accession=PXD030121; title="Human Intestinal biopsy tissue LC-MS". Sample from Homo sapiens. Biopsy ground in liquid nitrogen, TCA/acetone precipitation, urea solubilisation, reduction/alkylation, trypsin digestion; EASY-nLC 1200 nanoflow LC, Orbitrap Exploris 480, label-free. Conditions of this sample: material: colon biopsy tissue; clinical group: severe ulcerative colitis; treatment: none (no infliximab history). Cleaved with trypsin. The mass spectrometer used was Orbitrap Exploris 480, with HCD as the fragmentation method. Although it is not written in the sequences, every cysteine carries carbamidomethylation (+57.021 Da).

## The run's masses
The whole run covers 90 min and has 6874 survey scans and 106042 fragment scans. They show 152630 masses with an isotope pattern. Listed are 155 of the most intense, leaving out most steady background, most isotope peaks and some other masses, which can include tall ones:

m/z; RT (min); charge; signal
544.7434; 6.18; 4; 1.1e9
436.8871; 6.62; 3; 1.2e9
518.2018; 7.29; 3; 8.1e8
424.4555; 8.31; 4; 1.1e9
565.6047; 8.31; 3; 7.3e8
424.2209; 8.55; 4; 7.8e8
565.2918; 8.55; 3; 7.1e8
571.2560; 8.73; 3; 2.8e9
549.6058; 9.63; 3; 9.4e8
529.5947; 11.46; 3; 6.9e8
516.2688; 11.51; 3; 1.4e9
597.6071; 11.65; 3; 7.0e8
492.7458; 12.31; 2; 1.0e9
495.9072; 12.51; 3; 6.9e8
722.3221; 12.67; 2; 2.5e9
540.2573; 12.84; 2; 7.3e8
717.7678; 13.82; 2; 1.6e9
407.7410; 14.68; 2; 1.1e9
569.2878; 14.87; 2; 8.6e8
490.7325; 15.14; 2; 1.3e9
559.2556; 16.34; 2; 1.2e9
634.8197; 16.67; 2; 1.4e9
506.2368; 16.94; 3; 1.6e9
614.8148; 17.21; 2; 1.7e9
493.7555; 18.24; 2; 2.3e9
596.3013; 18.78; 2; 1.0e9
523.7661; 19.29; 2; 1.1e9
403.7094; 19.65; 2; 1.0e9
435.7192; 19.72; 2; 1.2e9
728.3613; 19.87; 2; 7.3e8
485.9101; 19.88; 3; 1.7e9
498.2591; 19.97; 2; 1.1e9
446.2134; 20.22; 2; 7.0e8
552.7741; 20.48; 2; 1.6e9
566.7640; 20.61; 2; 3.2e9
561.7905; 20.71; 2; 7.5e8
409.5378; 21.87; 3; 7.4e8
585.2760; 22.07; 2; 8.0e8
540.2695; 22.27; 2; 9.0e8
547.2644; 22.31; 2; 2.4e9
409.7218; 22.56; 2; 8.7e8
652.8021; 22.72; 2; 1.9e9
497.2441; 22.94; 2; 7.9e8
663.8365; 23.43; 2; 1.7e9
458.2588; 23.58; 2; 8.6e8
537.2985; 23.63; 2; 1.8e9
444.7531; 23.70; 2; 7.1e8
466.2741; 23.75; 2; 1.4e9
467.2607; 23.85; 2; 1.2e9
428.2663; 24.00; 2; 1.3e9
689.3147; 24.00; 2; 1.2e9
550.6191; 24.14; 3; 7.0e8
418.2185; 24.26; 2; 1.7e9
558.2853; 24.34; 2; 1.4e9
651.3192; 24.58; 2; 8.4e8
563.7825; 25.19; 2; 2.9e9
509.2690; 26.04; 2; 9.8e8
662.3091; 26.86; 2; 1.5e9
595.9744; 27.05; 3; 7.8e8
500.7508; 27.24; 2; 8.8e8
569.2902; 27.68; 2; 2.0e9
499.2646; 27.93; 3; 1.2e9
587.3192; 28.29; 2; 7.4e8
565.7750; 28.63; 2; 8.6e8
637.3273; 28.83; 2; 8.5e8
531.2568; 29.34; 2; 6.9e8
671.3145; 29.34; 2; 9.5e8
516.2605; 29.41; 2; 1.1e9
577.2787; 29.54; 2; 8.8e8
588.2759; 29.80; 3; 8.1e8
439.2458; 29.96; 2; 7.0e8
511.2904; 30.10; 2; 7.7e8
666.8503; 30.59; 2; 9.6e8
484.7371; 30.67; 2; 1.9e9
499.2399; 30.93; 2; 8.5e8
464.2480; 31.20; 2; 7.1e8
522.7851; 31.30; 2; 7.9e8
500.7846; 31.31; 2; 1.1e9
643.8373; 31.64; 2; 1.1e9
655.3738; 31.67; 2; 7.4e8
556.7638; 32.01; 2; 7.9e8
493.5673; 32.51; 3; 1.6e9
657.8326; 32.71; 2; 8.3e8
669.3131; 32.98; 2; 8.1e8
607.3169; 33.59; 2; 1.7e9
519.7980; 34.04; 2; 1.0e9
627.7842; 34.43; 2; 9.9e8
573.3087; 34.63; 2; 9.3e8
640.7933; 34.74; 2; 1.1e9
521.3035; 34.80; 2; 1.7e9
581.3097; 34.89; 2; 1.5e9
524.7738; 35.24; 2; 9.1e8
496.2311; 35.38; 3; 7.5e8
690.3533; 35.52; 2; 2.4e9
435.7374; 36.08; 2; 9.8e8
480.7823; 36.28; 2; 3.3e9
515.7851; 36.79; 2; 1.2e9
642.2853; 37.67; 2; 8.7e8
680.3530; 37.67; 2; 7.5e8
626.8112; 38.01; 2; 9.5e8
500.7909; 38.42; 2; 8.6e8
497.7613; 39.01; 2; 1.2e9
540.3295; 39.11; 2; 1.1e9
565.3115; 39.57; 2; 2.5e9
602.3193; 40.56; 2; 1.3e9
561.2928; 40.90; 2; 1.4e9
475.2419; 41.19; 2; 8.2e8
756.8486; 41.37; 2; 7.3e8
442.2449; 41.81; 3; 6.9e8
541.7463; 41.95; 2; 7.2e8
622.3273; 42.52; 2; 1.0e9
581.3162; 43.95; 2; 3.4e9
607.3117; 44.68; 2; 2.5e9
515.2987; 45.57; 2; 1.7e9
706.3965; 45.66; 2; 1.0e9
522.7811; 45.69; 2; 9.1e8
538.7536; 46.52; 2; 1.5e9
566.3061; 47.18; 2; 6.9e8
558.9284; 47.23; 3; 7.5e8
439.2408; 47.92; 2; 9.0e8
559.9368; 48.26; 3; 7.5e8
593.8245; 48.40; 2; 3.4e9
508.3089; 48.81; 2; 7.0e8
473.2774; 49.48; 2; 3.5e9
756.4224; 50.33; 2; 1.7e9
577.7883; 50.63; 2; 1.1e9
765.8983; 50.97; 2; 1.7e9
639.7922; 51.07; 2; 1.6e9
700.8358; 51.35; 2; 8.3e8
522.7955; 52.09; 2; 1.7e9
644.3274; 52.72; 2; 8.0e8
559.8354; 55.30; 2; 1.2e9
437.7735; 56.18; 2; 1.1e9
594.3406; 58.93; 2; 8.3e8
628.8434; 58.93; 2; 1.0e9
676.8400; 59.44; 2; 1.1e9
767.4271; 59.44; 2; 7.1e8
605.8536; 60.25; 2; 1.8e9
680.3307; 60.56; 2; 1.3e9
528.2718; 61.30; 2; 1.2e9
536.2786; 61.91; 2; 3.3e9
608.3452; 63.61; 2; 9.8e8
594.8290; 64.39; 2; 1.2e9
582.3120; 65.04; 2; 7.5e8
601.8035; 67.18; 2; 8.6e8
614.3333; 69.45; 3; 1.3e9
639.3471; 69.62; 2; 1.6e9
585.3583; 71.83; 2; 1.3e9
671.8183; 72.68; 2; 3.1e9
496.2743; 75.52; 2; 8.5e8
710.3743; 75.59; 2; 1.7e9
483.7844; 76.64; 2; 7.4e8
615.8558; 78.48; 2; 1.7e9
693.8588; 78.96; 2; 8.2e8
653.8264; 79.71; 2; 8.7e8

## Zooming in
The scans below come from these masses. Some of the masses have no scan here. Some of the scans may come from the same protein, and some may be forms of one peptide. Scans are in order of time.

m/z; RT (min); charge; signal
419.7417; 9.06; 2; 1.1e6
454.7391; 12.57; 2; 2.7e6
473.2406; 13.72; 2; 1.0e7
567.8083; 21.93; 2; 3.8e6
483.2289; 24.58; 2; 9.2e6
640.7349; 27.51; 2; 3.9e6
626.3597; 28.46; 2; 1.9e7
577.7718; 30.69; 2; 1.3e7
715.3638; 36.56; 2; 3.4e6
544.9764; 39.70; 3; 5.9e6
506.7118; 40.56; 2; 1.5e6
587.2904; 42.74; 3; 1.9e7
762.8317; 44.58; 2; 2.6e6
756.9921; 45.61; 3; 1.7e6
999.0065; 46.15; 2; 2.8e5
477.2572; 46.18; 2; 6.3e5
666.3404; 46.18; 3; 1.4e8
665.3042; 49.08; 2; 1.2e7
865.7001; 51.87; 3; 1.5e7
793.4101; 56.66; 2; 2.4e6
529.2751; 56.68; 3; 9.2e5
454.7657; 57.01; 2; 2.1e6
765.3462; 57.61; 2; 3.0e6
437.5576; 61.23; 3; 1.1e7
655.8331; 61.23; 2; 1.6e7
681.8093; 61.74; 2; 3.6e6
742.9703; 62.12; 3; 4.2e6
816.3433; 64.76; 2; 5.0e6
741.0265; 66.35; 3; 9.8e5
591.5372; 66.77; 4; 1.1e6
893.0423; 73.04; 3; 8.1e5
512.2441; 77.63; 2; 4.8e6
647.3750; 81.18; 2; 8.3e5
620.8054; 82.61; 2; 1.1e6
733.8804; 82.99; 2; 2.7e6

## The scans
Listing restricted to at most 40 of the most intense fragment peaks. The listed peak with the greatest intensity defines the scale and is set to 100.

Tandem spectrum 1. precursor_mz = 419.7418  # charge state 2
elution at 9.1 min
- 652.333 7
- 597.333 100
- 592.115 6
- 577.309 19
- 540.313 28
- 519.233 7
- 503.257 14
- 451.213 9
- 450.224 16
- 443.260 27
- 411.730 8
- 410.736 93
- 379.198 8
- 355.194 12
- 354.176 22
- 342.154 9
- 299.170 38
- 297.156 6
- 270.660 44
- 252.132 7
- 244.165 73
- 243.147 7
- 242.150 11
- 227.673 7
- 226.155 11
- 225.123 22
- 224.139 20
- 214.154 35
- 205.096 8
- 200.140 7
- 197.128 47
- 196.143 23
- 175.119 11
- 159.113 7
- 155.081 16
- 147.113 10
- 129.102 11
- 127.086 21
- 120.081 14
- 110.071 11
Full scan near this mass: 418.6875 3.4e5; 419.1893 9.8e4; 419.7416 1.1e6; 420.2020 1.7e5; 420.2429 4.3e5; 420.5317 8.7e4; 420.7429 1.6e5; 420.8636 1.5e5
Assignments: 127.086 is internal-GP-CO, 129.102 is y1-H2O, 147.113 is y1, 155.081 is internal-GP, 214.154 is a2, 224.139 is b2-H2O, 225.123 is b2-NH3, 226.155 is y2-H2O, 242.150 is b2, 244.165 is y2, 270.660 is y5^2, 297.156 is internal-PAQ, 299.170 is b3, 354.176 is internal-GPAQ, 355.194 is y3-NH3, 379.198 is b4-NH3, 410.736 is prec-H2O^2, 443.260 is y4, 540.313 is y5, 577.309 is b6-H2O, 597.333 is y6
Best candidate: QLGPAQPK, 99%
Source protein: Cdc42 effector protein 5 (CDC42EP5, Q6NZY7)

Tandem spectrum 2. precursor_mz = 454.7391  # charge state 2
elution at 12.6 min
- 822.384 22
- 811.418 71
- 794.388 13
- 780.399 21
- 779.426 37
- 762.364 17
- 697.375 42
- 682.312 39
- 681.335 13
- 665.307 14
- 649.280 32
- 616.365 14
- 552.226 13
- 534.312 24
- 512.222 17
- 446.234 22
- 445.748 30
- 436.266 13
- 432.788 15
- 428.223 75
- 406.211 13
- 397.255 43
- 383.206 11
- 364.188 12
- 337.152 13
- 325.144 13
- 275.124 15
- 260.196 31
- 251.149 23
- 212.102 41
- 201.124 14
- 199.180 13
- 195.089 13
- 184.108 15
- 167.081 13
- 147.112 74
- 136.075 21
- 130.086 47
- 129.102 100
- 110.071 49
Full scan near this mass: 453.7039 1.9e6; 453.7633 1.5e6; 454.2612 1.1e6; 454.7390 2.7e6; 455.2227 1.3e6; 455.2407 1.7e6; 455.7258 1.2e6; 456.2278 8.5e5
Assignments: 110.071 is immonium H, 129.102 is y1-H2O, 130.086 is y1-NH3, 136.075 is immonium Y, 147.112 is y1, 184.108 is a2, 212.102 is b2, 251.149 is internal-HL, 260.196 is y2, 275.124 is internal-HH, 325.144 is b5^2, 397.255 is y3, 406.211 is y6^2, 512.222 is b4, 534.312 is y4, 552.226 is internal-NYHH, 649.280 is b5, 697.375 is y5, 762.364 is b6, 794.388 is y6-NH3, 811.418 is y6
Best candidate: PNYHHLK, 99%
Source protein: Dynactin subunit 6 (DCTN6, O00399)

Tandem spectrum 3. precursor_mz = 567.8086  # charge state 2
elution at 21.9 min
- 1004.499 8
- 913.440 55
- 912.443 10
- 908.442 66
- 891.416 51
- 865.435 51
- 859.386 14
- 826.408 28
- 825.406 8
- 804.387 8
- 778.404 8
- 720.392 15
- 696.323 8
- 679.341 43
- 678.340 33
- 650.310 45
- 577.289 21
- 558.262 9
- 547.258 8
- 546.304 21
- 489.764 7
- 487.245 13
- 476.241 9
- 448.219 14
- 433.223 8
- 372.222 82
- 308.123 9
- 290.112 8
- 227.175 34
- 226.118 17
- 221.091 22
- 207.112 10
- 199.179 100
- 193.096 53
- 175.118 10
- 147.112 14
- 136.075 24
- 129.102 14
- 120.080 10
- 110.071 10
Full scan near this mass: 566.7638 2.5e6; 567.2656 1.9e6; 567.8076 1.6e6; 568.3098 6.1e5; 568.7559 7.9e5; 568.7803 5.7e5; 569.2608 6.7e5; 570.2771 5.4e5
Assignments: no ion series assigned
Best candidate: unassigned

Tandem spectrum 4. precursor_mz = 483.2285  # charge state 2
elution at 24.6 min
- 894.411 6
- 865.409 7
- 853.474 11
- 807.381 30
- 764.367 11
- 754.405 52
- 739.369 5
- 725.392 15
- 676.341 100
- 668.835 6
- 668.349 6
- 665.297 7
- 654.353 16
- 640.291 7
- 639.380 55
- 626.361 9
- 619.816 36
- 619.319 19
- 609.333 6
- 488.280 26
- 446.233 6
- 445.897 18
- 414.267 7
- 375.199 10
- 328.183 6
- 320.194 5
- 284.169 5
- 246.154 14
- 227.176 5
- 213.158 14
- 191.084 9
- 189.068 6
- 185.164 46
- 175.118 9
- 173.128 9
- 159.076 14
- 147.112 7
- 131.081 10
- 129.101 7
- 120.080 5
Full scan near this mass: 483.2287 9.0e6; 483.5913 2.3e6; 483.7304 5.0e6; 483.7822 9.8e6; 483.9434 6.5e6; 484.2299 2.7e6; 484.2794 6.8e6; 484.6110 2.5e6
Assignments: 131.081 is a2, 159.076 is b2, 175.118 is y1, 246.154 is y2, 375.199 is y3, 488.280 is y4, 619.319 is y5, 676.341 is y6, 807.381 is y7, 894.411 is y8
Best candidate: ASMGMLEAR, 99%
Source protein: Dipeptidyl peptidase 1 (CTSC, P53634)

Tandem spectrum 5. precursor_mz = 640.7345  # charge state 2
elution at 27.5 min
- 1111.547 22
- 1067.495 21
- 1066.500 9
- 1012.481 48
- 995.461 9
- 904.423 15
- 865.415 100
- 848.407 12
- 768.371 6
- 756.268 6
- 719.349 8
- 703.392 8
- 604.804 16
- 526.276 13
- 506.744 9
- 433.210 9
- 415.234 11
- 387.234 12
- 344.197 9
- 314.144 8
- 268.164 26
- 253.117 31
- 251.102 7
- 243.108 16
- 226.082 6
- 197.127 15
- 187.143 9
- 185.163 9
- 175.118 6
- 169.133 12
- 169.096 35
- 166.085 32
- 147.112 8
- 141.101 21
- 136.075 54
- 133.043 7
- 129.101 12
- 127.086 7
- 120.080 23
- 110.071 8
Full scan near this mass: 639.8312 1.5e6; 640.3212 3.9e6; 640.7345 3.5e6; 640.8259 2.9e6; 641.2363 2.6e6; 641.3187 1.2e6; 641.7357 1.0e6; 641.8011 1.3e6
Assignments: 120.080 is immonium F, 133.043 is immonium C(cam), 136.075 is immonium Y, 166.085 is y1, 226.082 is b2-NH3, 243.108 is b2, 253.117 is y2, 314.144 is b3
Best candidate: NQASCGSCYSF, 70% or another sequence or form, 30%
Source protein: Dipeptidyl peptidase 1 (CTSC, P53634), if the peptide is right

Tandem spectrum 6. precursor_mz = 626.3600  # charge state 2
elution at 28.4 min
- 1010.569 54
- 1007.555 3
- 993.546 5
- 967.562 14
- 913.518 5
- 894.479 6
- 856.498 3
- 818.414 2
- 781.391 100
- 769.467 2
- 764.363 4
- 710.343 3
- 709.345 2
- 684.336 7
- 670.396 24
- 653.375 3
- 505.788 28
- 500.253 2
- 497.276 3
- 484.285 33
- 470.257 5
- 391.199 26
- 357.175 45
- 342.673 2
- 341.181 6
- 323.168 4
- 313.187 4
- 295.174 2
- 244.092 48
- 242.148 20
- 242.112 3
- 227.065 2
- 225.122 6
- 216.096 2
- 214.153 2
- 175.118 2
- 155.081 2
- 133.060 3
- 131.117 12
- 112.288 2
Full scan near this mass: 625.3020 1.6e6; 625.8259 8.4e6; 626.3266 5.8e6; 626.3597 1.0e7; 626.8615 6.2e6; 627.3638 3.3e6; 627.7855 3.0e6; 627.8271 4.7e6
Assignments: 175.118 is y1, 214.153 is a2, 225.122 is b2-NH3, 242.112 is internal-PGS, 242.148 is b2, 341.181 is internal-PGSV, 497.276 is y9-NH3^2, 505.788 is y9^2, 653.375 is y5-NH3, 670.396 is y5, 769.467 is y6, 856.498 is y7, 913.518 is y8, 993.546 is y9-NH3, 1010.569 is y9
Best candidate: LQPGSVPK[Carbamyl]INR, 80% or another sequence or form, 20%
Source protein: Calponin-2 (CNN2, Q99439), if the peptide is right

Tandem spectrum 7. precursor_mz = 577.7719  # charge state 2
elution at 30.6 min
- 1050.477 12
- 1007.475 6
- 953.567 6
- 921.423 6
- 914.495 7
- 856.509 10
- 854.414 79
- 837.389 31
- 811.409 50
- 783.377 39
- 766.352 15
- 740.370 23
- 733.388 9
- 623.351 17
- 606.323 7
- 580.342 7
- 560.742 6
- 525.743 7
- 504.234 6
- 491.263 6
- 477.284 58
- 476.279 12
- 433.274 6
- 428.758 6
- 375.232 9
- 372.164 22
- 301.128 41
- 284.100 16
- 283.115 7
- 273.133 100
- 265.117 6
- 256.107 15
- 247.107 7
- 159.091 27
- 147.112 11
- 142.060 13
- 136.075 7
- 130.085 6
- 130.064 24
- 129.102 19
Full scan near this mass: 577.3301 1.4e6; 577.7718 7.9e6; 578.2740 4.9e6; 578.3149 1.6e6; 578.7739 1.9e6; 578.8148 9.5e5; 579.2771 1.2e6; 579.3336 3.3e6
Assignments: 129.102 is y1-H2O, 130.085 is y1-NH3, 147.112 is y1, 159.091 is immonium W, 273.133 is a2, 283.115 is b2-H2O, 284.100 is b2-NH3, 301.128 is b2, 372.164 is b3, 375.232 is y3, 476.279 is y4, 606.323 is y5-NH3, 623.351 is y5, 766.352 is y6-NH3, 783.377 is y6, 837.389 is y7-NH3, 854.414 is y7
Best candidate: NWACFTGK[Carbamyl]K, 90%
Source protein: Dipeptidyl peptidase 1 (CTSC, P53634)

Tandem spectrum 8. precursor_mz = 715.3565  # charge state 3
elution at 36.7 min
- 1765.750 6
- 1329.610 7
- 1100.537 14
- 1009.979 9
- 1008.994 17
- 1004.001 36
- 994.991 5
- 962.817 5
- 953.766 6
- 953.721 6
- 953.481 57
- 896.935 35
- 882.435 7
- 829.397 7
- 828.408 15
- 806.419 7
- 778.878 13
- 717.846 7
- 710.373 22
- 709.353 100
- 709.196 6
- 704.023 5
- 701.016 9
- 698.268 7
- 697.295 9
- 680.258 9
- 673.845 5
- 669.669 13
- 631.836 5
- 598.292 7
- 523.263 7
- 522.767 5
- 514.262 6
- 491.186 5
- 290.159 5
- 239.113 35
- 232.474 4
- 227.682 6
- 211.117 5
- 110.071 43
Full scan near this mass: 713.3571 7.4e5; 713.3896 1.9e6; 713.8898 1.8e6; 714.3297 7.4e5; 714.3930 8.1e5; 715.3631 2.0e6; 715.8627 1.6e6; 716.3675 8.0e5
Assignments: 110.071 is immonium H, 211.117 is a2, 239.113 is b2, 514.262 is b10-NH3^2, 522.767 is b10^2, 598.292 is y17^3, 669.669 is y19^3, 709.353 is prec-H2O^3, 710.373 is y6, 717.846 is b14^2, 778.878 is y15^2, 828.408 is y16^2, 882.435 is y8, 896.935 is y17^2, 953.481 is y18^2, 994.991 is y19-H2O^2, 1004.001 is y19^2, 1100.537 is y10, 1329.610 is y13
Best candidate: HTLHVGR[Methyl]GGDAFGDTSFLSR, 40% or another sequence or form, 60%
Source protein: Cdc42 effector protein 5 (CDC42EP5, Q6NZY7), if the peptide is right

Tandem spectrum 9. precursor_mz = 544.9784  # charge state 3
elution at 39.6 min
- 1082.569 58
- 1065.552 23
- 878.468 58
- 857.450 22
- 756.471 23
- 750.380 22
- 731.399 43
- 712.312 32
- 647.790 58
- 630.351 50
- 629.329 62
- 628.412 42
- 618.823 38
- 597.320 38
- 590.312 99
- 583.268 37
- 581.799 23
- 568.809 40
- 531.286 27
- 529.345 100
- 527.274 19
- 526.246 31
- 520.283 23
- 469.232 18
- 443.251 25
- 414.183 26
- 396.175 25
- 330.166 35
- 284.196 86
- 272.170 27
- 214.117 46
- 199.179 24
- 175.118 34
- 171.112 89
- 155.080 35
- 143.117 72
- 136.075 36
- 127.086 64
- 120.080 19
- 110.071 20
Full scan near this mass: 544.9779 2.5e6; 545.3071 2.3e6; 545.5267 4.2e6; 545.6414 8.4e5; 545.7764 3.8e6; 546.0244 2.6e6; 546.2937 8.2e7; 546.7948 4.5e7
Assignments: 143.117 is a2, 171.112 is b2, 175.118 is y1, 272.170 is y2, 284.196 is b3, 581.799 is y12-NH3^2, 590.312 is y12^2, 618.823 is y13^2, 629.329 is y6, 857.450 is y8, 1082.569 is y11
Best candidate: AVLLGPPGAGK[Carbamyl]GTQAPR, 50% or another sequence or form, 50%
Source protein: Adenylate kinase 2, mitochondrial (AK2, P54819), if the peptide is right

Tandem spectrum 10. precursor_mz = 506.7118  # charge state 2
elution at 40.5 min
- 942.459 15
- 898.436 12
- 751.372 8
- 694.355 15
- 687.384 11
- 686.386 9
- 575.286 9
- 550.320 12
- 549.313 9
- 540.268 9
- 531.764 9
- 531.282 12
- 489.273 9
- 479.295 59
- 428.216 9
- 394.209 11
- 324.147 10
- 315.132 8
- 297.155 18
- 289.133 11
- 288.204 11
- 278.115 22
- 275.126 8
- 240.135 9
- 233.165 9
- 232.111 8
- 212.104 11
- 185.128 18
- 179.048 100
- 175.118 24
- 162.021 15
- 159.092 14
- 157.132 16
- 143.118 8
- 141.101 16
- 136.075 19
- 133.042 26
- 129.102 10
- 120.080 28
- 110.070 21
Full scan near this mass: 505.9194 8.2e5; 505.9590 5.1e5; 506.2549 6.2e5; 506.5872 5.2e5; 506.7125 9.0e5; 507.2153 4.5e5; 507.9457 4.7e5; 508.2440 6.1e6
Assignments: 120.080 is immonium F, 133.042 is immonium C(cam), 157.132 is a2, 179.048 is y1, 185.128 is b2, 278.115 is y2, 428.216 is b4, 575.286 is b5
Best candidate: LAENFCVC, 99%
Source protein: Adenylate kinase 2, mitochondrial (AK2, P54819)

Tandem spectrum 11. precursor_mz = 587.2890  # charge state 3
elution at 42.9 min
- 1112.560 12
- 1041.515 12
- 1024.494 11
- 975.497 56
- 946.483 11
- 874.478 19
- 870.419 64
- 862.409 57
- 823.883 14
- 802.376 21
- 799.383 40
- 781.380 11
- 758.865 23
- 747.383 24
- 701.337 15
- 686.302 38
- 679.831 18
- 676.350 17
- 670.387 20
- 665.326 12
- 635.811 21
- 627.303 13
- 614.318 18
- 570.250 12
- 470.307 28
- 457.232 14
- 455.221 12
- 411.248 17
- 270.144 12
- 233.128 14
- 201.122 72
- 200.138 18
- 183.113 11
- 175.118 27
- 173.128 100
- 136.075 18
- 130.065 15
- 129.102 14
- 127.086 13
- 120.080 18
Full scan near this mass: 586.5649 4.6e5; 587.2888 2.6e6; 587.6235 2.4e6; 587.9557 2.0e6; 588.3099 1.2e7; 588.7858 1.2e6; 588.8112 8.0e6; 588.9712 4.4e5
Assignments: 173.128 is a2, 175.118 is y1, 183.113 is b2-H2O, 201.122 is b2, 270.144 is b3-H2O, 411.248 is y3, 627.303 is y11-NH3^2, 635.811 is y11^2, 686.302 is y5, 701.337 is y12^2, 781.380 is y6-H2O, 799.383 is y6, 823.883 is y15^2, 870.419 is y7, 1024.494 is y8-NH3, 1041.515 is y8, 1112.560 is y9
Best candidate: LSSAMSAAK[Carbamyl]AICDHVR, 90%
Source protein: Malate dehydrogenase, cytoplasmic (MDH1, P40925)

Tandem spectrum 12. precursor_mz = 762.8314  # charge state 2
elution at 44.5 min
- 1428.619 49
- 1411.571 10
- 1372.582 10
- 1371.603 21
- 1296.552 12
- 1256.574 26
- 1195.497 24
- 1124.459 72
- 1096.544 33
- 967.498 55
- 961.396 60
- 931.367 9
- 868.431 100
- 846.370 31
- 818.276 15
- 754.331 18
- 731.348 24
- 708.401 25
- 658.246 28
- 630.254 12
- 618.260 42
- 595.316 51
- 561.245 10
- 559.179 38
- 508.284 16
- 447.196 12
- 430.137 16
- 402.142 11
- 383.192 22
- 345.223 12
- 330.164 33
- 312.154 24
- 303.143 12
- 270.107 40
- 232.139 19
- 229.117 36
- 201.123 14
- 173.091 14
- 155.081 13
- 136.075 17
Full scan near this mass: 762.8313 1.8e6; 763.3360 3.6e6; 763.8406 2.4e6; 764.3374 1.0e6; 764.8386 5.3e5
Assignments: 136.075 is immonium Y, 155.081 is internal-TA-H2O, 173.091 is internal-TA, 201.123 is a2, 229.117 is b2, 303.143 is y2, 312.154 is b3-H2O, 330.164 is b3, 383.192 is b4-H2O, 447.196 is y4, 618.260 is y6, 731.348 is y7, 846.370 is y8, 961.396 is y9, 1124.459 is y10, 1195.497 is y11, 1296.552 is y12, 1411.571 is y13
Best candidate: LDTAYDDLGNSGHF, 99%
Source protein: Dipeptidyl peptidase 1 (CTSC, P53634)

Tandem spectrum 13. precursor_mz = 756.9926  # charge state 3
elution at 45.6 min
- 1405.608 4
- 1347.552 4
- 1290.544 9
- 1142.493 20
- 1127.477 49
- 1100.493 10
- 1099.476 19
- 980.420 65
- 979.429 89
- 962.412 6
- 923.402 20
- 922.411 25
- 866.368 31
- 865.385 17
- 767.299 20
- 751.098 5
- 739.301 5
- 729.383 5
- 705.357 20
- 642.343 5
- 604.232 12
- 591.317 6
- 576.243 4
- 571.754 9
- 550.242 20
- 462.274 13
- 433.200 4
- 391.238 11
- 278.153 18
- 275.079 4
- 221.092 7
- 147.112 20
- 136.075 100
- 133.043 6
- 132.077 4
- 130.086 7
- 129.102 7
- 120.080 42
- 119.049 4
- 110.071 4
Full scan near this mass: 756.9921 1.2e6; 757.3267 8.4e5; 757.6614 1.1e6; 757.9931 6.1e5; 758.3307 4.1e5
Assignments: 110.071 is immonium H, 120.080 is immonium F, 129.102 is y1-H2O, 130.086 is y1-NH3, 133.043 is immonium C(cam), 136.075 is immonium Y, 147.112 is y1, 221.092 is internal-YG, 275.079 is internal-CN, 278.153 is y2, 391.238 is y3, 433.200 is y7^2, 462.274 is y4, 571.754 is y10^2, 576.243 is a5, 591.317 is y5, 604.232 is b5, 705.357 is y6, 739.301 is a6, 767.299 is b6, 865.385 is y7, 866.368 is b7, 922.411 is y8, 923.402 is b8, 962.412 is b9-H2O, 979.429 is y9, 980.420 is b9, 1099.476 is a10, 1127.477 is b10, 1142.493 is y10, 1290.544 is b11, 1347.552 is b12
Best candidate: SSEYHYVGGFYGGCNEALMK, 99%
Source protein: Dipeptidyl peptidase 1 (CTSC, P53634)

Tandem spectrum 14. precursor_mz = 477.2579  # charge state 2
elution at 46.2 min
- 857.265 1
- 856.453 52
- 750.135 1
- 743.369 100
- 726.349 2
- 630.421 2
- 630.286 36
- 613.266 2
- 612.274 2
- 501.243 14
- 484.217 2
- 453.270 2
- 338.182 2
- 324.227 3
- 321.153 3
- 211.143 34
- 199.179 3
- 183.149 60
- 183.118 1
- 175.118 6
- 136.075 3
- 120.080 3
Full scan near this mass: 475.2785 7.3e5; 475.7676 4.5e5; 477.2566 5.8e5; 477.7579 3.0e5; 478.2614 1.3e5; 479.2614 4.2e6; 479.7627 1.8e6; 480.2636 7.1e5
Assignments: 136.075 is immonium Y, 175.118 is y1, 183.149 is a2, 211.143 is b2, 321.153 is y2-NH3, 324.227 is b3, 338.182 is y2, 453.270 is b4, 484.217 is y3-NH3, 501.243 is y3, 612.274 is y4-H2O, 630.286 is y4, 726.349 is y5-NH3, 743.369 is y5, 856.453 is y6
Best candidate: PLIEYYR, 99%
Source protein: Adenylate kinase 2, mitochondrial (AK2, P54819) (or a close relative)

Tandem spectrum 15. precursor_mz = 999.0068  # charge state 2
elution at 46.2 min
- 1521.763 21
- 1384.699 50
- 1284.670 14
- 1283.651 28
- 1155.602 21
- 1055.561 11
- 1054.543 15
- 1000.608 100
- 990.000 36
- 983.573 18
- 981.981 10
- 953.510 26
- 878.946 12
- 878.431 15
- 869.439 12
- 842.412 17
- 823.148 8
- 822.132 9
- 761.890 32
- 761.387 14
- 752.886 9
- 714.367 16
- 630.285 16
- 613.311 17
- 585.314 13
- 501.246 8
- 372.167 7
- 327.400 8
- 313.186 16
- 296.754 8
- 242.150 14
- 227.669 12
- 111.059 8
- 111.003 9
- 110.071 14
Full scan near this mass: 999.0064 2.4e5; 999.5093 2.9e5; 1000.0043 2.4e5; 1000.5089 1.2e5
Assignments: 110.071 is immonium H, 242.150 is b2, 313.186 is b3, 372.167 is internal-AYH, 501.246 is y3, 585.314 is a5, 613.311 is b5, 630.285 is y4, 714.367 is b6, 752.886 is y12-NH3^2, 761.387 is y12^2, 842.412 is b7, 869.439 is y14-H2O^2, 878.431 is y14^2, 953.510 is y7, 990.000 is prec-H2O^2, 1054.543 is y8, 1155.602 is y9, 1283.651 is y10, 1384.699 is y11, 1521.763 is y12
Best candidate: LQAYHTQTTPLIEYYR, 99%
Source protein: Adenylate kinase 2, mitochondrial (AK2, P54819)

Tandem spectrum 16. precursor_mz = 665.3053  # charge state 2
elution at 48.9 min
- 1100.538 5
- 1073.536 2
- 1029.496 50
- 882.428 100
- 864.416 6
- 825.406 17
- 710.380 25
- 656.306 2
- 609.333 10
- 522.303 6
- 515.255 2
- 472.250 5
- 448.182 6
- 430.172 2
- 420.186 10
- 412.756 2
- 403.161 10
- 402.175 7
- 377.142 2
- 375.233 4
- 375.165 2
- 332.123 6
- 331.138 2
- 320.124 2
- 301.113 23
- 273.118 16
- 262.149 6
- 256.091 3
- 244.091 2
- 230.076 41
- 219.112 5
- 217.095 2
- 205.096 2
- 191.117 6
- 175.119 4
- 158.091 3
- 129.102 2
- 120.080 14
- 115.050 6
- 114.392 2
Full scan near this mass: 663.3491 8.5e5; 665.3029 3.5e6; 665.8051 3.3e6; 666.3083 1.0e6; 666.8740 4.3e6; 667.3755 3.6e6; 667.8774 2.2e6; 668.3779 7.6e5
Assignments: 115.050 is b2, 120.080 is immonium F, 158.091 is y1-NH3, 175.119 is y1, 191.117 is internal-AF-CO, 205.096 is internal-FG, 219.112 is internal-AF, 230.076 is b3, 244.091 is internal-GDA, 262.149 is y2, 273.118 is a4, 301.113 is b4, 320.124 is internal-FGD, 375.233 is y3, 420.186 is a5, 430.172 is b5-H2O, 448.182 is b5, 515.255 is y9^2, 522.303 is y4, 609.333 is y5, 656.306 is prec-H2O^2, 710.380 is y6, 825.406 is y7, 864.416 is y8-H2O, 882.428 is y8, 1029.496 is y9, 1100.538 is y10
Best candidate: GGDAFGDTSFLSR, 99%
Source protein: Cdc42 effector protein 5 (CDC42EP5, Q6NZY7)

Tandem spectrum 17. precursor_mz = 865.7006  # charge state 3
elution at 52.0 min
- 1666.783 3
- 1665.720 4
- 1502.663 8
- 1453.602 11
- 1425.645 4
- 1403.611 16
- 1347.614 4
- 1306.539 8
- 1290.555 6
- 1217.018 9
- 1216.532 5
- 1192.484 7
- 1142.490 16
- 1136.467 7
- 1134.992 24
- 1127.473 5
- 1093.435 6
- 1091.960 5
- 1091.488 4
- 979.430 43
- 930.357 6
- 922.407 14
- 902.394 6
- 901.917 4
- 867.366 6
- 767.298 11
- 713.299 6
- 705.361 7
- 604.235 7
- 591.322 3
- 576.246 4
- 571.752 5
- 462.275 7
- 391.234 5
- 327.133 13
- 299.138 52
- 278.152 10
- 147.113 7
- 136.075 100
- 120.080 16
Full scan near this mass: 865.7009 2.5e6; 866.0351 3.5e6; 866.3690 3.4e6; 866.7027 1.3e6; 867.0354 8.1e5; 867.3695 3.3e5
Compared with scan 13, this peptide measures about 326.12 Da heavier. Recurring here: scan 13's y3, y4, y5, y6, y8, y9, y10 and y10^2. Shifted by that mass: that scan's b5 to 930.357 (b7 here), b6 to 1093.435 (b8 here), b7 to 1192.484 (b9 here), b9 to 1306.539 (b11 here), b10 to 1453.602 (b12 here).
Assignments: 120.080 is immonium F, 136.075 is immonium Y, 147.113 is y1, 278.152 is y2, 299.138 is a2, 327.133 is b2, 391.234 is y3, 462.275 is y4, 571.752 is y10^2, 591.322 is y5, 705.361 is y6, 901.917 is y16^2, 922.407 is y8, 930.357 is b7, 979.430 is y9, 1091.488 is y19^2, 1093.435 is b8, 1134.992 is y20^2, 1142.490 is y10, 1192.484 is b9, 1216.532 is y21^2, 1306.539 is b11, 1403.611 is y13, 1453.602 is b12, 1502.663 is y14, 1665.720 is y15
Best candidate: YYSSEYHYVGGFYGGCNEALMK, 99%
Source protein: Dipeptidyl peptidase 1 (CTSC, P53634)

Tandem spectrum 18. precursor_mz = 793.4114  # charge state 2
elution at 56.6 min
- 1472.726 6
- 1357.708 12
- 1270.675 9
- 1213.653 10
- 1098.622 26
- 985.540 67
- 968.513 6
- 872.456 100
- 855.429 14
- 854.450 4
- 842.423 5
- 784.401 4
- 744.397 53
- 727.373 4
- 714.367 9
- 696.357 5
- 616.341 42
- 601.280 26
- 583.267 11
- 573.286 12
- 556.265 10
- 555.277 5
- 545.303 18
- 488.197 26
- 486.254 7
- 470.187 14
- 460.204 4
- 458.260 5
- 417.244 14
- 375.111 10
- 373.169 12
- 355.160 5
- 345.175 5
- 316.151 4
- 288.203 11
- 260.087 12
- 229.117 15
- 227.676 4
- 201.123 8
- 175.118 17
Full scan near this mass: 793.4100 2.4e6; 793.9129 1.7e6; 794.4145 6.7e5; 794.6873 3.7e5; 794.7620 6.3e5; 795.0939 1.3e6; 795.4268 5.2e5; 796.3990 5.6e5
Assignments: 175.118 is y1, 201.123 is a2, 229.117 is b2, 260.087 is internal-DSG, 288.203 is y2, 316.151 is b3, 345.175 is a4, 355.160 is b4-H2O, 373.169 is b4, 375.111 is internal-DSGD, 417.244 is y3, 460.204 is a5, 470.187 is b5-H2O, 488.197 is b5, 545.303 is y4, 573.286 is a6, 583.267 is b6-H2O, 601.280 is b6, 616.341 is y5, 696.357 is b7-H2O, 714.367 is b7, 727.373 is y6-NH3, 744.397 is y6, 784.401 is prec-H2O^2, 842.423 is b8, 854.450 is y7-H2O, 855.429 is y7-NH3, 872.456 is y7, 968.513 is y8-NH3, 985.540 is y8, 1098.622 is y9, 1213.653 is y10, 1270.675 is y11, 1357.708 is y12, 1472.726 is y13
Best candidate: LDSGDLLQQAQEIR, 99%
Source protein: Nicotinate phosphoribosyltransferase (NAPRT, Q6XQN6)

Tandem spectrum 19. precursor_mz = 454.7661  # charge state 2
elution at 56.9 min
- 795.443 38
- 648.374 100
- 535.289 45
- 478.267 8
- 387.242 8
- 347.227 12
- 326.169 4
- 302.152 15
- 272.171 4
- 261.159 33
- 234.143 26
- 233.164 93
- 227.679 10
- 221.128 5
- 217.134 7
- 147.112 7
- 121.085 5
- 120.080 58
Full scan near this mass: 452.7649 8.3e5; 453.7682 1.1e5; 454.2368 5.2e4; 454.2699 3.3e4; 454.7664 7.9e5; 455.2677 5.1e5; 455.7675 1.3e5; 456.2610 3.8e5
Assignments: 120.080 is immonium F, 121.085 is immonium F isotope, 147.112 is y1, 233.164 is a2, 234.143 is y2, 261.159 is b2, 302.152 is internal-IGM, 347.227 is y3, 478.267 is y4, 535.289 is y5, 648.374 is y6, 795.443 is y7
Best candidate: LFIGMISK, 99%
Source protein: CUGBP Elav-like family member 1 (CELF1, Q92879)

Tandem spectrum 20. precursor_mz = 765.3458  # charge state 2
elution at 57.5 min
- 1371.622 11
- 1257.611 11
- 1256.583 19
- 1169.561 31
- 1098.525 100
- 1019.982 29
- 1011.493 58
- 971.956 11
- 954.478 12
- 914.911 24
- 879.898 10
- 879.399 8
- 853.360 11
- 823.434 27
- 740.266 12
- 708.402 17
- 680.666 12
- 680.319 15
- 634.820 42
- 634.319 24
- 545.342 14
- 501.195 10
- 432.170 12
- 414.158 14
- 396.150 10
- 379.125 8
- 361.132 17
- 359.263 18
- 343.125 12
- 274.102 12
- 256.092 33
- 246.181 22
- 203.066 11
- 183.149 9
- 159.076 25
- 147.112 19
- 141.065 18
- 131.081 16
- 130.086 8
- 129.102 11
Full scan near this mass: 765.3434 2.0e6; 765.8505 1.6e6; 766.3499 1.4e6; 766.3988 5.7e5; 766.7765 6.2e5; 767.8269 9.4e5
Assignments: 129.102 is y1-H2O, 130.086 is y1-NH3, 131.081 is a2, 141.065 is b2-H2O, 147.112 is y1, 159.076 is b2, 203.066 is internal-DS, 246.181 is y2, 256.092 is b3-H2O, 274.102 is b3, 343.125 is b4-H2O, 359.263 is y3, 361.132 is b4, 414.158 is b5-H2O, 432.170 is b5, 501.195 is b6-H2O, 545.342 is y4, 708.402 is y5, 823.434 is y6, 954.478 is y7, 1011.493 is y8, 1098.525 is y9, 1169.561 is y10, 1256.583 is y11, 1371.622 is y12
Best candidate: GTDSASGMDYWIVK, 99%
Source protein: Dipeptidyl peptidase 1 (CTSC, P53634)

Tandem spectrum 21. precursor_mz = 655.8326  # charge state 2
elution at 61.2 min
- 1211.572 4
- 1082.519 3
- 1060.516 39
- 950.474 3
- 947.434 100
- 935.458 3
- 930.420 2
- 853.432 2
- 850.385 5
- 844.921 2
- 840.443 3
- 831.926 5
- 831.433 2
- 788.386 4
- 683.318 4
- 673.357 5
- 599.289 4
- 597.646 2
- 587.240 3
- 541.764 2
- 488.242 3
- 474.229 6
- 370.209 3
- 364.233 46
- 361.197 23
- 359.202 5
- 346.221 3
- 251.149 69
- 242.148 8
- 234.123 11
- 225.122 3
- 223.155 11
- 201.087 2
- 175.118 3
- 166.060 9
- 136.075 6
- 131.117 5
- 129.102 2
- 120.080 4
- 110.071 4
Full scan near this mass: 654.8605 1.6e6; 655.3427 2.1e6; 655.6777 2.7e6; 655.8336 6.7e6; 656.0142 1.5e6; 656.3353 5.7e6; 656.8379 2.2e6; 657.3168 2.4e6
Assignments: 110.071 is immonium H, 175.118 is y1, 223.155 is a2, 251.149 is b2, 346.221 is b3-H2O, 361.197 is y2, 364.233 is b3, 587.240 is internal-PTSWD, 599.289 is y9^2, 850.385 is y6, 947.434 is y7, 950.474 is b8, 1060.516 is y8
Best candidate: LHLPTSWDWR, 99%
Source protein: Dipeptidyl peptidase 1 (CTSC, P53634)

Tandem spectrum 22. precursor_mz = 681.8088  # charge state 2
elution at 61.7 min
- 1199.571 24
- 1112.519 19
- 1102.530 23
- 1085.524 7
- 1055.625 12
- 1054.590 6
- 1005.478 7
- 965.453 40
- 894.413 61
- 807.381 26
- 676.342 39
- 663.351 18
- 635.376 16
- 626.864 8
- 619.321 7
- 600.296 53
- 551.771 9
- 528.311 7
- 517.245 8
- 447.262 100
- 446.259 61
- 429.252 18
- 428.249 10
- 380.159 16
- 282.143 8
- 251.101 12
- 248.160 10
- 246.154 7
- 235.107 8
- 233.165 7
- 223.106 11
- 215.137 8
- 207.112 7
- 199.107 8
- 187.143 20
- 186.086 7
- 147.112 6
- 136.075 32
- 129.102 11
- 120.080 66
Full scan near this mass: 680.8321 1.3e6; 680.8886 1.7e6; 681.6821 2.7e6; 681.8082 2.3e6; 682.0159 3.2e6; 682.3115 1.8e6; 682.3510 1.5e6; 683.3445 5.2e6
Against scan 4, the neutral mass is about 397.16 Da heavier. Shared peaks include that scan's y2, y5, y6, y7 and y8.
Assignments: 120.080 is immonium F, 136.075 is immonium Y, 207.112 is internal-SF-CO, 223.106 is a2, 235.107 is internal-SF, 246.154 is y2, 251.101 is b2, 380.159 is b3-H2O, 619.321 is y5, 676.342 is y6, 807.381 is y7, 894.413 is y8, 965.453 is y9, 1112.519 is y10
Best candidate: YSFASMGMLEAR, 99%
Source protein: Dipeptidyl peptidase 1 (CTSC, P53634)

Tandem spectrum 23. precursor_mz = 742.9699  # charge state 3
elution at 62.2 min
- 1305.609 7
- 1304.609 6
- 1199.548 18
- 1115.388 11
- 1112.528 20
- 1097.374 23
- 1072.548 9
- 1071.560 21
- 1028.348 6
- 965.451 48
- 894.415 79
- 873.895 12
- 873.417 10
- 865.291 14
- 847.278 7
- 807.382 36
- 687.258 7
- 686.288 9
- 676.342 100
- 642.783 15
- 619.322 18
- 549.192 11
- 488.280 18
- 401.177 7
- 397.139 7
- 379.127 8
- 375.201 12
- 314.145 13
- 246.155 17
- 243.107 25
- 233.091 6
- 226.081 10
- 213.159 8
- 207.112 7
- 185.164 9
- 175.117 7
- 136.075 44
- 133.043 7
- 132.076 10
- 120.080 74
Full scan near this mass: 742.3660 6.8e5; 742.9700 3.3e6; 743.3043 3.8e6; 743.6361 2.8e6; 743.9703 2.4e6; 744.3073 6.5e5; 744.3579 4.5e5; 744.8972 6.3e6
Relative to scan 22, this peptide measures about 864.28 Da heavier. Recurring here: scan 22's y2, y5, y6, y7, y8, y9 and y10. Shifted by that mass: scan 22's b2 to 1115.388 (b10 here).
Assignments: 120.080 is immonium F, 133.043 is immonium C(cam), 136.075 is immonium Y, 175.117 is y1, 226.081 is b2-NH3, 243.107 is b2, 246.155 is y2, 314.145 is b3, 375.201 is y3, 401.177 is b4, 488.280 is y4, 619.322 is y5, 676.342 is y6, 807.382 is y7, 847.278 is b8-H2O, 865.291 is b8, 894.415 is y8, 965.451 is y9, 1028.348 is b9, 1097.374 is b10-H2O, 1112.528 is y10, 1115.388 is b10, 1199.548 is y11
Best candidate: NQASCGSCYSFASMGMLEAR, 99%
Source protein: Dipeptidyl peptidase 1 (CTSC, P53634)

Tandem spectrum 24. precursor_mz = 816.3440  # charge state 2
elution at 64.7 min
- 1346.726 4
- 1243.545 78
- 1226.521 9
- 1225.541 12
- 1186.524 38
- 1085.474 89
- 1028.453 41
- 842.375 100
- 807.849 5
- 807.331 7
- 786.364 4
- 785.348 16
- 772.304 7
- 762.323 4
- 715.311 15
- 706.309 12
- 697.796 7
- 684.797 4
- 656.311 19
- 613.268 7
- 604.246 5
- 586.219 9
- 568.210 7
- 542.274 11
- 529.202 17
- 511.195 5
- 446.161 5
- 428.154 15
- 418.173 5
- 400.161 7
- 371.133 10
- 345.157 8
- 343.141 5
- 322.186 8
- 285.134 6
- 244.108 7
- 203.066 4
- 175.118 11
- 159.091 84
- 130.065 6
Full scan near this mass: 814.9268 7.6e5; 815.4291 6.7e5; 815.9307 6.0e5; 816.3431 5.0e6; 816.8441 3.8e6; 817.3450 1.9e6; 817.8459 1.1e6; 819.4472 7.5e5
Assignments: 159.091 is immonium W, 175.118 is y1, 203.066 is b2, 244.108 is internal-WG, 322.186 is y2, 345.157 is internal-WGT, 371.133 is b3-H2O, 418.173 is a4, 428.154 is b4-H2O, 446.161 is b4, 529.202 is b5-H2O, 542.274 is y4, 586.219 is b6-H2O, 613.268 is y11-H2O^2, 656.311 is y5, 706.309 is y12-H2O^2, 715.311 is y12^2, 772.304 is b7-H2O, 785.348 is y6, 807.331 is prec-H2O^2, 842.375 is y7, 1028.453 is y8, 1085.474 is y9, 1186.524 is y10, 1225.541 is y11-H2O, 1226.521 is y11-NH3, 1243.545 is y11
Best candidate: N[Deamidated]SWGTGWGENGYFR, 99%
Source protein: Dipeptidyl peptidase 1 (CTSC, P53634)

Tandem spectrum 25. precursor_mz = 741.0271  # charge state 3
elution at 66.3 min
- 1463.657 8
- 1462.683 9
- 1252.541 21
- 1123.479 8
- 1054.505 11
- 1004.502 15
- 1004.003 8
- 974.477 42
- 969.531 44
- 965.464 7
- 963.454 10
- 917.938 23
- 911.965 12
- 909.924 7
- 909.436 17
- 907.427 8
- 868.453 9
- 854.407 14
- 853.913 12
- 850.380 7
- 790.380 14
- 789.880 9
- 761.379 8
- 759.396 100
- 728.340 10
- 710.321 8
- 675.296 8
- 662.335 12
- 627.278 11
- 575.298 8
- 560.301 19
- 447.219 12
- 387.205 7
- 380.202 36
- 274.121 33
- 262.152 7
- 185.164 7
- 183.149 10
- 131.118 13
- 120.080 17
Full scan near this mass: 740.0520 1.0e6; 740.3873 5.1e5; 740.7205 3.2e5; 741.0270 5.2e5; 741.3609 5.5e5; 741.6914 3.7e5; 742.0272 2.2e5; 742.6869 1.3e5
Assignments: no ion series assigned
Best candidate: unidentified

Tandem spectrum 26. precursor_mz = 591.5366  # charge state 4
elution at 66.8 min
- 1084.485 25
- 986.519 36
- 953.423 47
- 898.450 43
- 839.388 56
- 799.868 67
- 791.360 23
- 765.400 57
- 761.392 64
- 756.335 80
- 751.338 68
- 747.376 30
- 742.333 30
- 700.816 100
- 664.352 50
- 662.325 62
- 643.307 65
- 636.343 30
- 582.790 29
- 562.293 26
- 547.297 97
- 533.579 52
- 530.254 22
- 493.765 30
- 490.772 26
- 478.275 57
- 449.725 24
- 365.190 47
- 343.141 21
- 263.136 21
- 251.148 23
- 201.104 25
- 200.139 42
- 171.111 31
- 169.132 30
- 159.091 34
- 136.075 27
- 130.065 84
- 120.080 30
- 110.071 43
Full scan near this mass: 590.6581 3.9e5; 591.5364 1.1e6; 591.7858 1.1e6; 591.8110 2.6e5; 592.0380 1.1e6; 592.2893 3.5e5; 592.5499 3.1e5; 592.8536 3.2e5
Assignments: 110.071 is immonium H, 120.080 is immonium F, 159.091 is immonium W, 200.139 is a2, 251.148 is internal-IH, 263.136 is y2, 365.190 is b3, 449.725 is y7^2, 478.275 is b4, 533.579 is y14^3, 547.297 is y4, 643.307 is y11^2, 662.325 is y5, 664.352 is b5, 700.816 is y12^2, 742.333 is y13-H2O^2, 751.338 is y13^2, 761.392 is y6, 765.400 is b6, 791.360 is y14-NH3^2, 799.868 is y14^2, 898.450 is y7
Best candidate: NIHLWTPTDGGSWHVDQRPF, 99%
Source protein: Glutamate-rich WD repeat-containing protein 1 (GRWD1, Q9BQ67)

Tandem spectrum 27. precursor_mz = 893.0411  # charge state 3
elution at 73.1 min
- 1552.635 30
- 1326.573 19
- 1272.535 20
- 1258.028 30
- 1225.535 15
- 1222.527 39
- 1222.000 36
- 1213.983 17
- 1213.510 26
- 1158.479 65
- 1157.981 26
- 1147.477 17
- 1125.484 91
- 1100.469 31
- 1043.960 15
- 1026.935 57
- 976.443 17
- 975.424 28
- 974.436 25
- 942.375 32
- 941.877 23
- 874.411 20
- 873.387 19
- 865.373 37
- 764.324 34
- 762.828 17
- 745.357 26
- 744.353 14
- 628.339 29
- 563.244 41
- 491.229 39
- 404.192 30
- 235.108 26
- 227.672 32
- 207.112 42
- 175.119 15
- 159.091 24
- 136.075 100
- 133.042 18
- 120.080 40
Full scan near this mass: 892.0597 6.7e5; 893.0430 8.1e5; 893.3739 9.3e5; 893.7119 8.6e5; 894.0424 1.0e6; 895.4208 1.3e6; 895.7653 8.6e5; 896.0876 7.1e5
Assignments: 120.080 is immonium F, 133.042 is immonium C(cam), 136.075 is immonium Y, 207.112 is a2, 235.108 is b2, 404.192 is y3, 491.229 is y4, 563.244 is y10^2, 764.324 is y7, 865.373 is y8, 941.877 is y16^2, 942.375 is y16^2 isotope, 1026.935 is y18^2, 1100.469 is y19^2, 1125.484 is y10, 1157.981 is y20^2, 1158.479 is y20^2 isotope, 1213.510 is y21-NH3^2, 1222.000 is y21^2, 1272.535 is y11, 1552.635 is b13
Best candidate: YAQDFGLVEEACFPYTGTDSPCK and a sodium ion in place of a proton (+21.982 Da), position not fixed by the fragments, 90%
Source protein: Dipeptidyl peptidase 1 (CTSC, P53634)

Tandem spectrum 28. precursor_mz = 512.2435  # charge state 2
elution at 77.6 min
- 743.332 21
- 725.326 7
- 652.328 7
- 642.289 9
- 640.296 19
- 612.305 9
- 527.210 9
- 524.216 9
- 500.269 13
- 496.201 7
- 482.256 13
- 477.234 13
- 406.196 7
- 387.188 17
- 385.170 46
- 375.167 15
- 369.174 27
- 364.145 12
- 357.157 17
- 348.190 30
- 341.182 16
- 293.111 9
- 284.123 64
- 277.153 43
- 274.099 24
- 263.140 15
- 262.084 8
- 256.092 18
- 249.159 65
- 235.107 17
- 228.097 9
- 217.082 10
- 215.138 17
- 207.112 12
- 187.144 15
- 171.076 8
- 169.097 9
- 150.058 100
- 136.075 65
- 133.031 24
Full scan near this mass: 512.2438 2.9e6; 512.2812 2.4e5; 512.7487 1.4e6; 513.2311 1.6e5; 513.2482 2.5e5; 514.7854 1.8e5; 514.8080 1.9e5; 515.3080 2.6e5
Assignments: 150.058 is y1, 256.092 is b3-H2O, 263.140 is y2, 274.099 is b3, 357.157 is internal-LCT-H2O, 369.174 is b4-H2O, 375.167 is internal-LCT, 387.188 is b4, 482.256 is b5-H2O, 500.269 is b5, 524.216 is y4, 642.289 is b6-H2O, 743.332 is b7-H2O
Best candidate: DGTILCTLM, 99%
Source protein: Calponin-2 (CNN2, Q99439)

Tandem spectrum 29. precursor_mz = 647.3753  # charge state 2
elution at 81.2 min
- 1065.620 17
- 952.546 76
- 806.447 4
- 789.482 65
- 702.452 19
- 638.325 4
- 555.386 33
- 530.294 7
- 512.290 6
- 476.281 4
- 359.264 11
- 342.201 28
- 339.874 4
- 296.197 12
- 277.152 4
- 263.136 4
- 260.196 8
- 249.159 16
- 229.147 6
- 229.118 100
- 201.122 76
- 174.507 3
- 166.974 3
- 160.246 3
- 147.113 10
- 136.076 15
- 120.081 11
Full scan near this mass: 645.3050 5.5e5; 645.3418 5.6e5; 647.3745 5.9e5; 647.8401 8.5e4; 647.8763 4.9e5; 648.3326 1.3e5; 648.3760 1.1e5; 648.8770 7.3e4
Assignments: 120.081 is immonium F, 136.076 is immonium Y, 147.113 is y1, 201.122 is a2, 229.118 is b2, 249.159 is internal-LY-CO, 260.196 is y2, 277.152 is internal-LY, 296.197 is internal-PVV, 342.201 is b3, 359.264 is y3, 555.386 is y5, 702.452 is y6, 789.482 is y7, 952.546 is y8
Best candidate: DLLYSFPVVIK, 99%
Source protein: Malate dehydrogenase, cytoplasmic (MDH1, P40925)

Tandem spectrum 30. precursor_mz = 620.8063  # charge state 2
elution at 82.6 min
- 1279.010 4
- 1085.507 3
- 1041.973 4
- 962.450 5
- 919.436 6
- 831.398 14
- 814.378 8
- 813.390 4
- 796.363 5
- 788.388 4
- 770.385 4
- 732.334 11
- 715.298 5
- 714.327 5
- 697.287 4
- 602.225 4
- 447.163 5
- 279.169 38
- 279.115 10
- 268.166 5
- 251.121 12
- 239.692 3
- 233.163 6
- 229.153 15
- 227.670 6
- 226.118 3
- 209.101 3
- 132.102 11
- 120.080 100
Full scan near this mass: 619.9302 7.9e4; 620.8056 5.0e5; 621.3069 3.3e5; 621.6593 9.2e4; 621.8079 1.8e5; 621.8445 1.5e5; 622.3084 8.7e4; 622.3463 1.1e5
Assignments: 120.080 is immonium F, 132.102 is y1, 251.121 is internal-MF-CO, 279.115 is internal-MF, 279.169 is y2, 447.163 is internal-CK[Carbamyl]D, 602.225 is b5-NH3, 714.327 is b6-H2O, 715.298 is b6-NH3, 732.334 is b6, 813.390 is b7-H2O, 814.378 is b7-NH3, 831.398 is b7, 962.450 is b8
Best candidate: ATCK[Carbamyl]DLVMFI, 35% or another sequence or form, 65%
Source protein: Adenylate kinase 2, mitochondrial (AK2, P54819), if the peptide is right

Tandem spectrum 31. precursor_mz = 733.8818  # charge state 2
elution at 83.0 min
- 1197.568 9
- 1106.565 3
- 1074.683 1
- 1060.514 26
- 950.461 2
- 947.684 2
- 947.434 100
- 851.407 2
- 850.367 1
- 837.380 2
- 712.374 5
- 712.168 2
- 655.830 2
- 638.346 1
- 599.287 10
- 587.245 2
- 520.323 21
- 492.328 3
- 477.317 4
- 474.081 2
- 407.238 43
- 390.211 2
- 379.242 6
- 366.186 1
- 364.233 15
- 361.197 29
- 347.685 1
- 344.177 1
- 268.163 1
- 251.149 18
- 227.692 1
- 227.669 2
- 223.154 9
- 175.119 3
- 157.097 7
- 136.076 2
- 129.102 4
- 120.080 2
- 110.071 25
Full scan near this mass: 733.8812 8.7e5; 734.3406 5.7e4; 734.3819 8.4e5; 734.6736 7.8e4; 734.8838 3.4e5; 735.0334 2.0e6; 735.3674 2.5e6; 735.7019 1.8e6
Against scan 21, the neutral mass is about 156.10 Da heavier. Shared peaks include scan 21's y1, y2, y6, y7, y8 and y9^2. Shifted by that mass: scan 21's b2 to 407.238 (b3 here), b3 to 520.323 (b4 here), b8 to 1106.565 (b9 here).
Assignments: 110.071 is immonium H, 129.102 is a1, 157.097 is b1, 175.119 is y1, 223.154 is internal-LH-CO, 251.149 is internal-LH, 361.197 is y2, 364.233 is internal-LHL, 379.242 is a3, 407.238 is b3, 492.328 is a4, 520.323 is b4, 587.245 is internal-PTSWD, 599.287 is y9^2, 655.830 is y10^2, 850.367 is y6, 947.434 is y7, 1060.514 is y8, 1106.565 is b9, 1197.568 is y9
Best candidate: [Carbamyl]-ILHLPTSWDWR, 85% or another sequence or form, 15%
Source protein: Dipeptidyl peptidase 1 (CTSC, P53634)

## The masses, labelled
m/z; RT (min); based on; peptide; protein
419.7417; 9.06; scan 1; QLGPAQPK; CDC42EP5
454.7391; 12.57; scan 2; PNYHHLK; DCTN6
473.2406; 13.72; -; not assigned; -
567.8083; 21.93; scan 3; not assigned; -
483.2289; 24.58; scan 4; ASMGMLEAR; CTSC
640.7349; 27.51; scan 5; NQASCGSCYSF (uncertain); CTSC, if the peptide is right
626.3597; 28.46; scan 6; LQPGSVPK[Carbamyl]INR (uncertain); CNN2, if the peptide is right
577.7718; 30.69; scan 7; NWACFTGK[Carbamyl]K; CTSC
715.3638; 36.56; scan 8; HTLHVGR[Methyl]GGDAFGDTSFLSR (only a guess); CDC42EP5, if the peptide is right
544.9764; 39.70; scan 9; AVLLGPPGAGK[Carbamyl]GTQAPR (only a guess); AK2, if the peptide is right
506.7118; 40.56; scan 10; LAENFCVC; AK2
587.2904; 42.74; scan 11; LSSAMSAAK[Carbamyl]AICDHVR; MDH1
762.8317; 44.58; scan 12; LDTAYDDLGNSGHF; CTSC
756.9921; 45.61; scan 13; SSEYHYVGGFYGGCNEALMK; CTSC
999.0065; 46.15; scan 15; LQAYHTQTTPLIEYYR; AK2
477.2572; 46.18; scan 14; PLIEYYR; AK2 (or a close relative)
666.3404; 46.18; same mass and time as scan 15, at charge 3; LQAYHTQTTPLIEYYR; AK2
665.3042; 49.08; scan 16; GGDAFGDTSFLSR; CDC42EP5
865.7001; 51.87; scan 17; YYSSEYHYVGGFYGGCNEALMK; CTSC
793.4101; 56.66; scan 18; LDSGDLLQQAQEIR; NAPRT
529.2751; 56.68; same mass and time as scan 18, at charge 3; LDSGDLLQQAQEIR; NAPRT
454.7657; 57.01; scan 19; LFIGMISK; CELF1
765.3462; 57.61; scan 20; GTDSASGMDYWIVK; CTSC
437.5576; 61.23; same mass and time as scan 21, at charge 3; LHLPTSWDWR; CTSC
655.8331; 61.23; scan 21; LHLPTSWDWR; CTSC
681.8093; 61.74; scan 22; YSFASMGMLEAR; CTSC
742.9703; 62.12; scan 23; NQASCGSCYSFASMGMLEAR; CTSC
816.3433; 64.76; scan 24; N[Deamidated]SWGTGWGENGYFR; CTSC
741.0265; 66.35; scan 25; not assigned; -
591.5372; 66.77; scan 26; NIHLWTPTDGGSWHVDQRPF; GRWD1
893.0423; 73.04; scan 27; YAQDFGLVEEACFPYTGTDSPCK + a sodium ion in place of a proton (+21.982 Da) (site open); CTSC
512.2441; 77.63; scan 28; DGTILCTLM; CNN2
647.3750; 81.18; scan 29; DLLYSFPVVIK; MDH1
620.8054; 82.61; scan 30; ATCK[Carbamyl]DLVMFI (only a guess); AK2, if the peptide is right
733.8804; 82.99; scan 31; [Carbamyl]-ILHLPTSWDWR; CTSC

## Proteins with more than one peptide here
- Scans 1 and 16: 2 peptides of Cdc42 effector protein 5 (CDC42EP5, Q6NZY7). These scans cover residues 6-13 and 39-51 of its 148 residues. Scan 8 may belong here too.
- Scans 4, 7, 12, 13, 17, 20, 21, 22, 23, 24, 27 and 31: 12 peptides of Dipeptidyl peptidase 1 (CTSC, P53634). These scans cover residues 71-84, 133-141, 228-238, 251-270, 310-332, 340-361 and 413-440 of its 463 residues. Scan 5 may belong here too.
- Scans 10, 14 and 15: 3 peptides of Adenylate kinase 2, mitochondrial (AK2, P54819). These scans cover residues 35-42 and 187-202 of its 239 residues. 1 of the peptides could also come from a close relative. Scans 9 and 30 may belong here too.
- Scans 11 and 29: 2 peptides of Malate dehydrogenase, cytoplasmic (MDH1, P40925). These scans cover residues 240-255 and 283-293 of its 334 residues.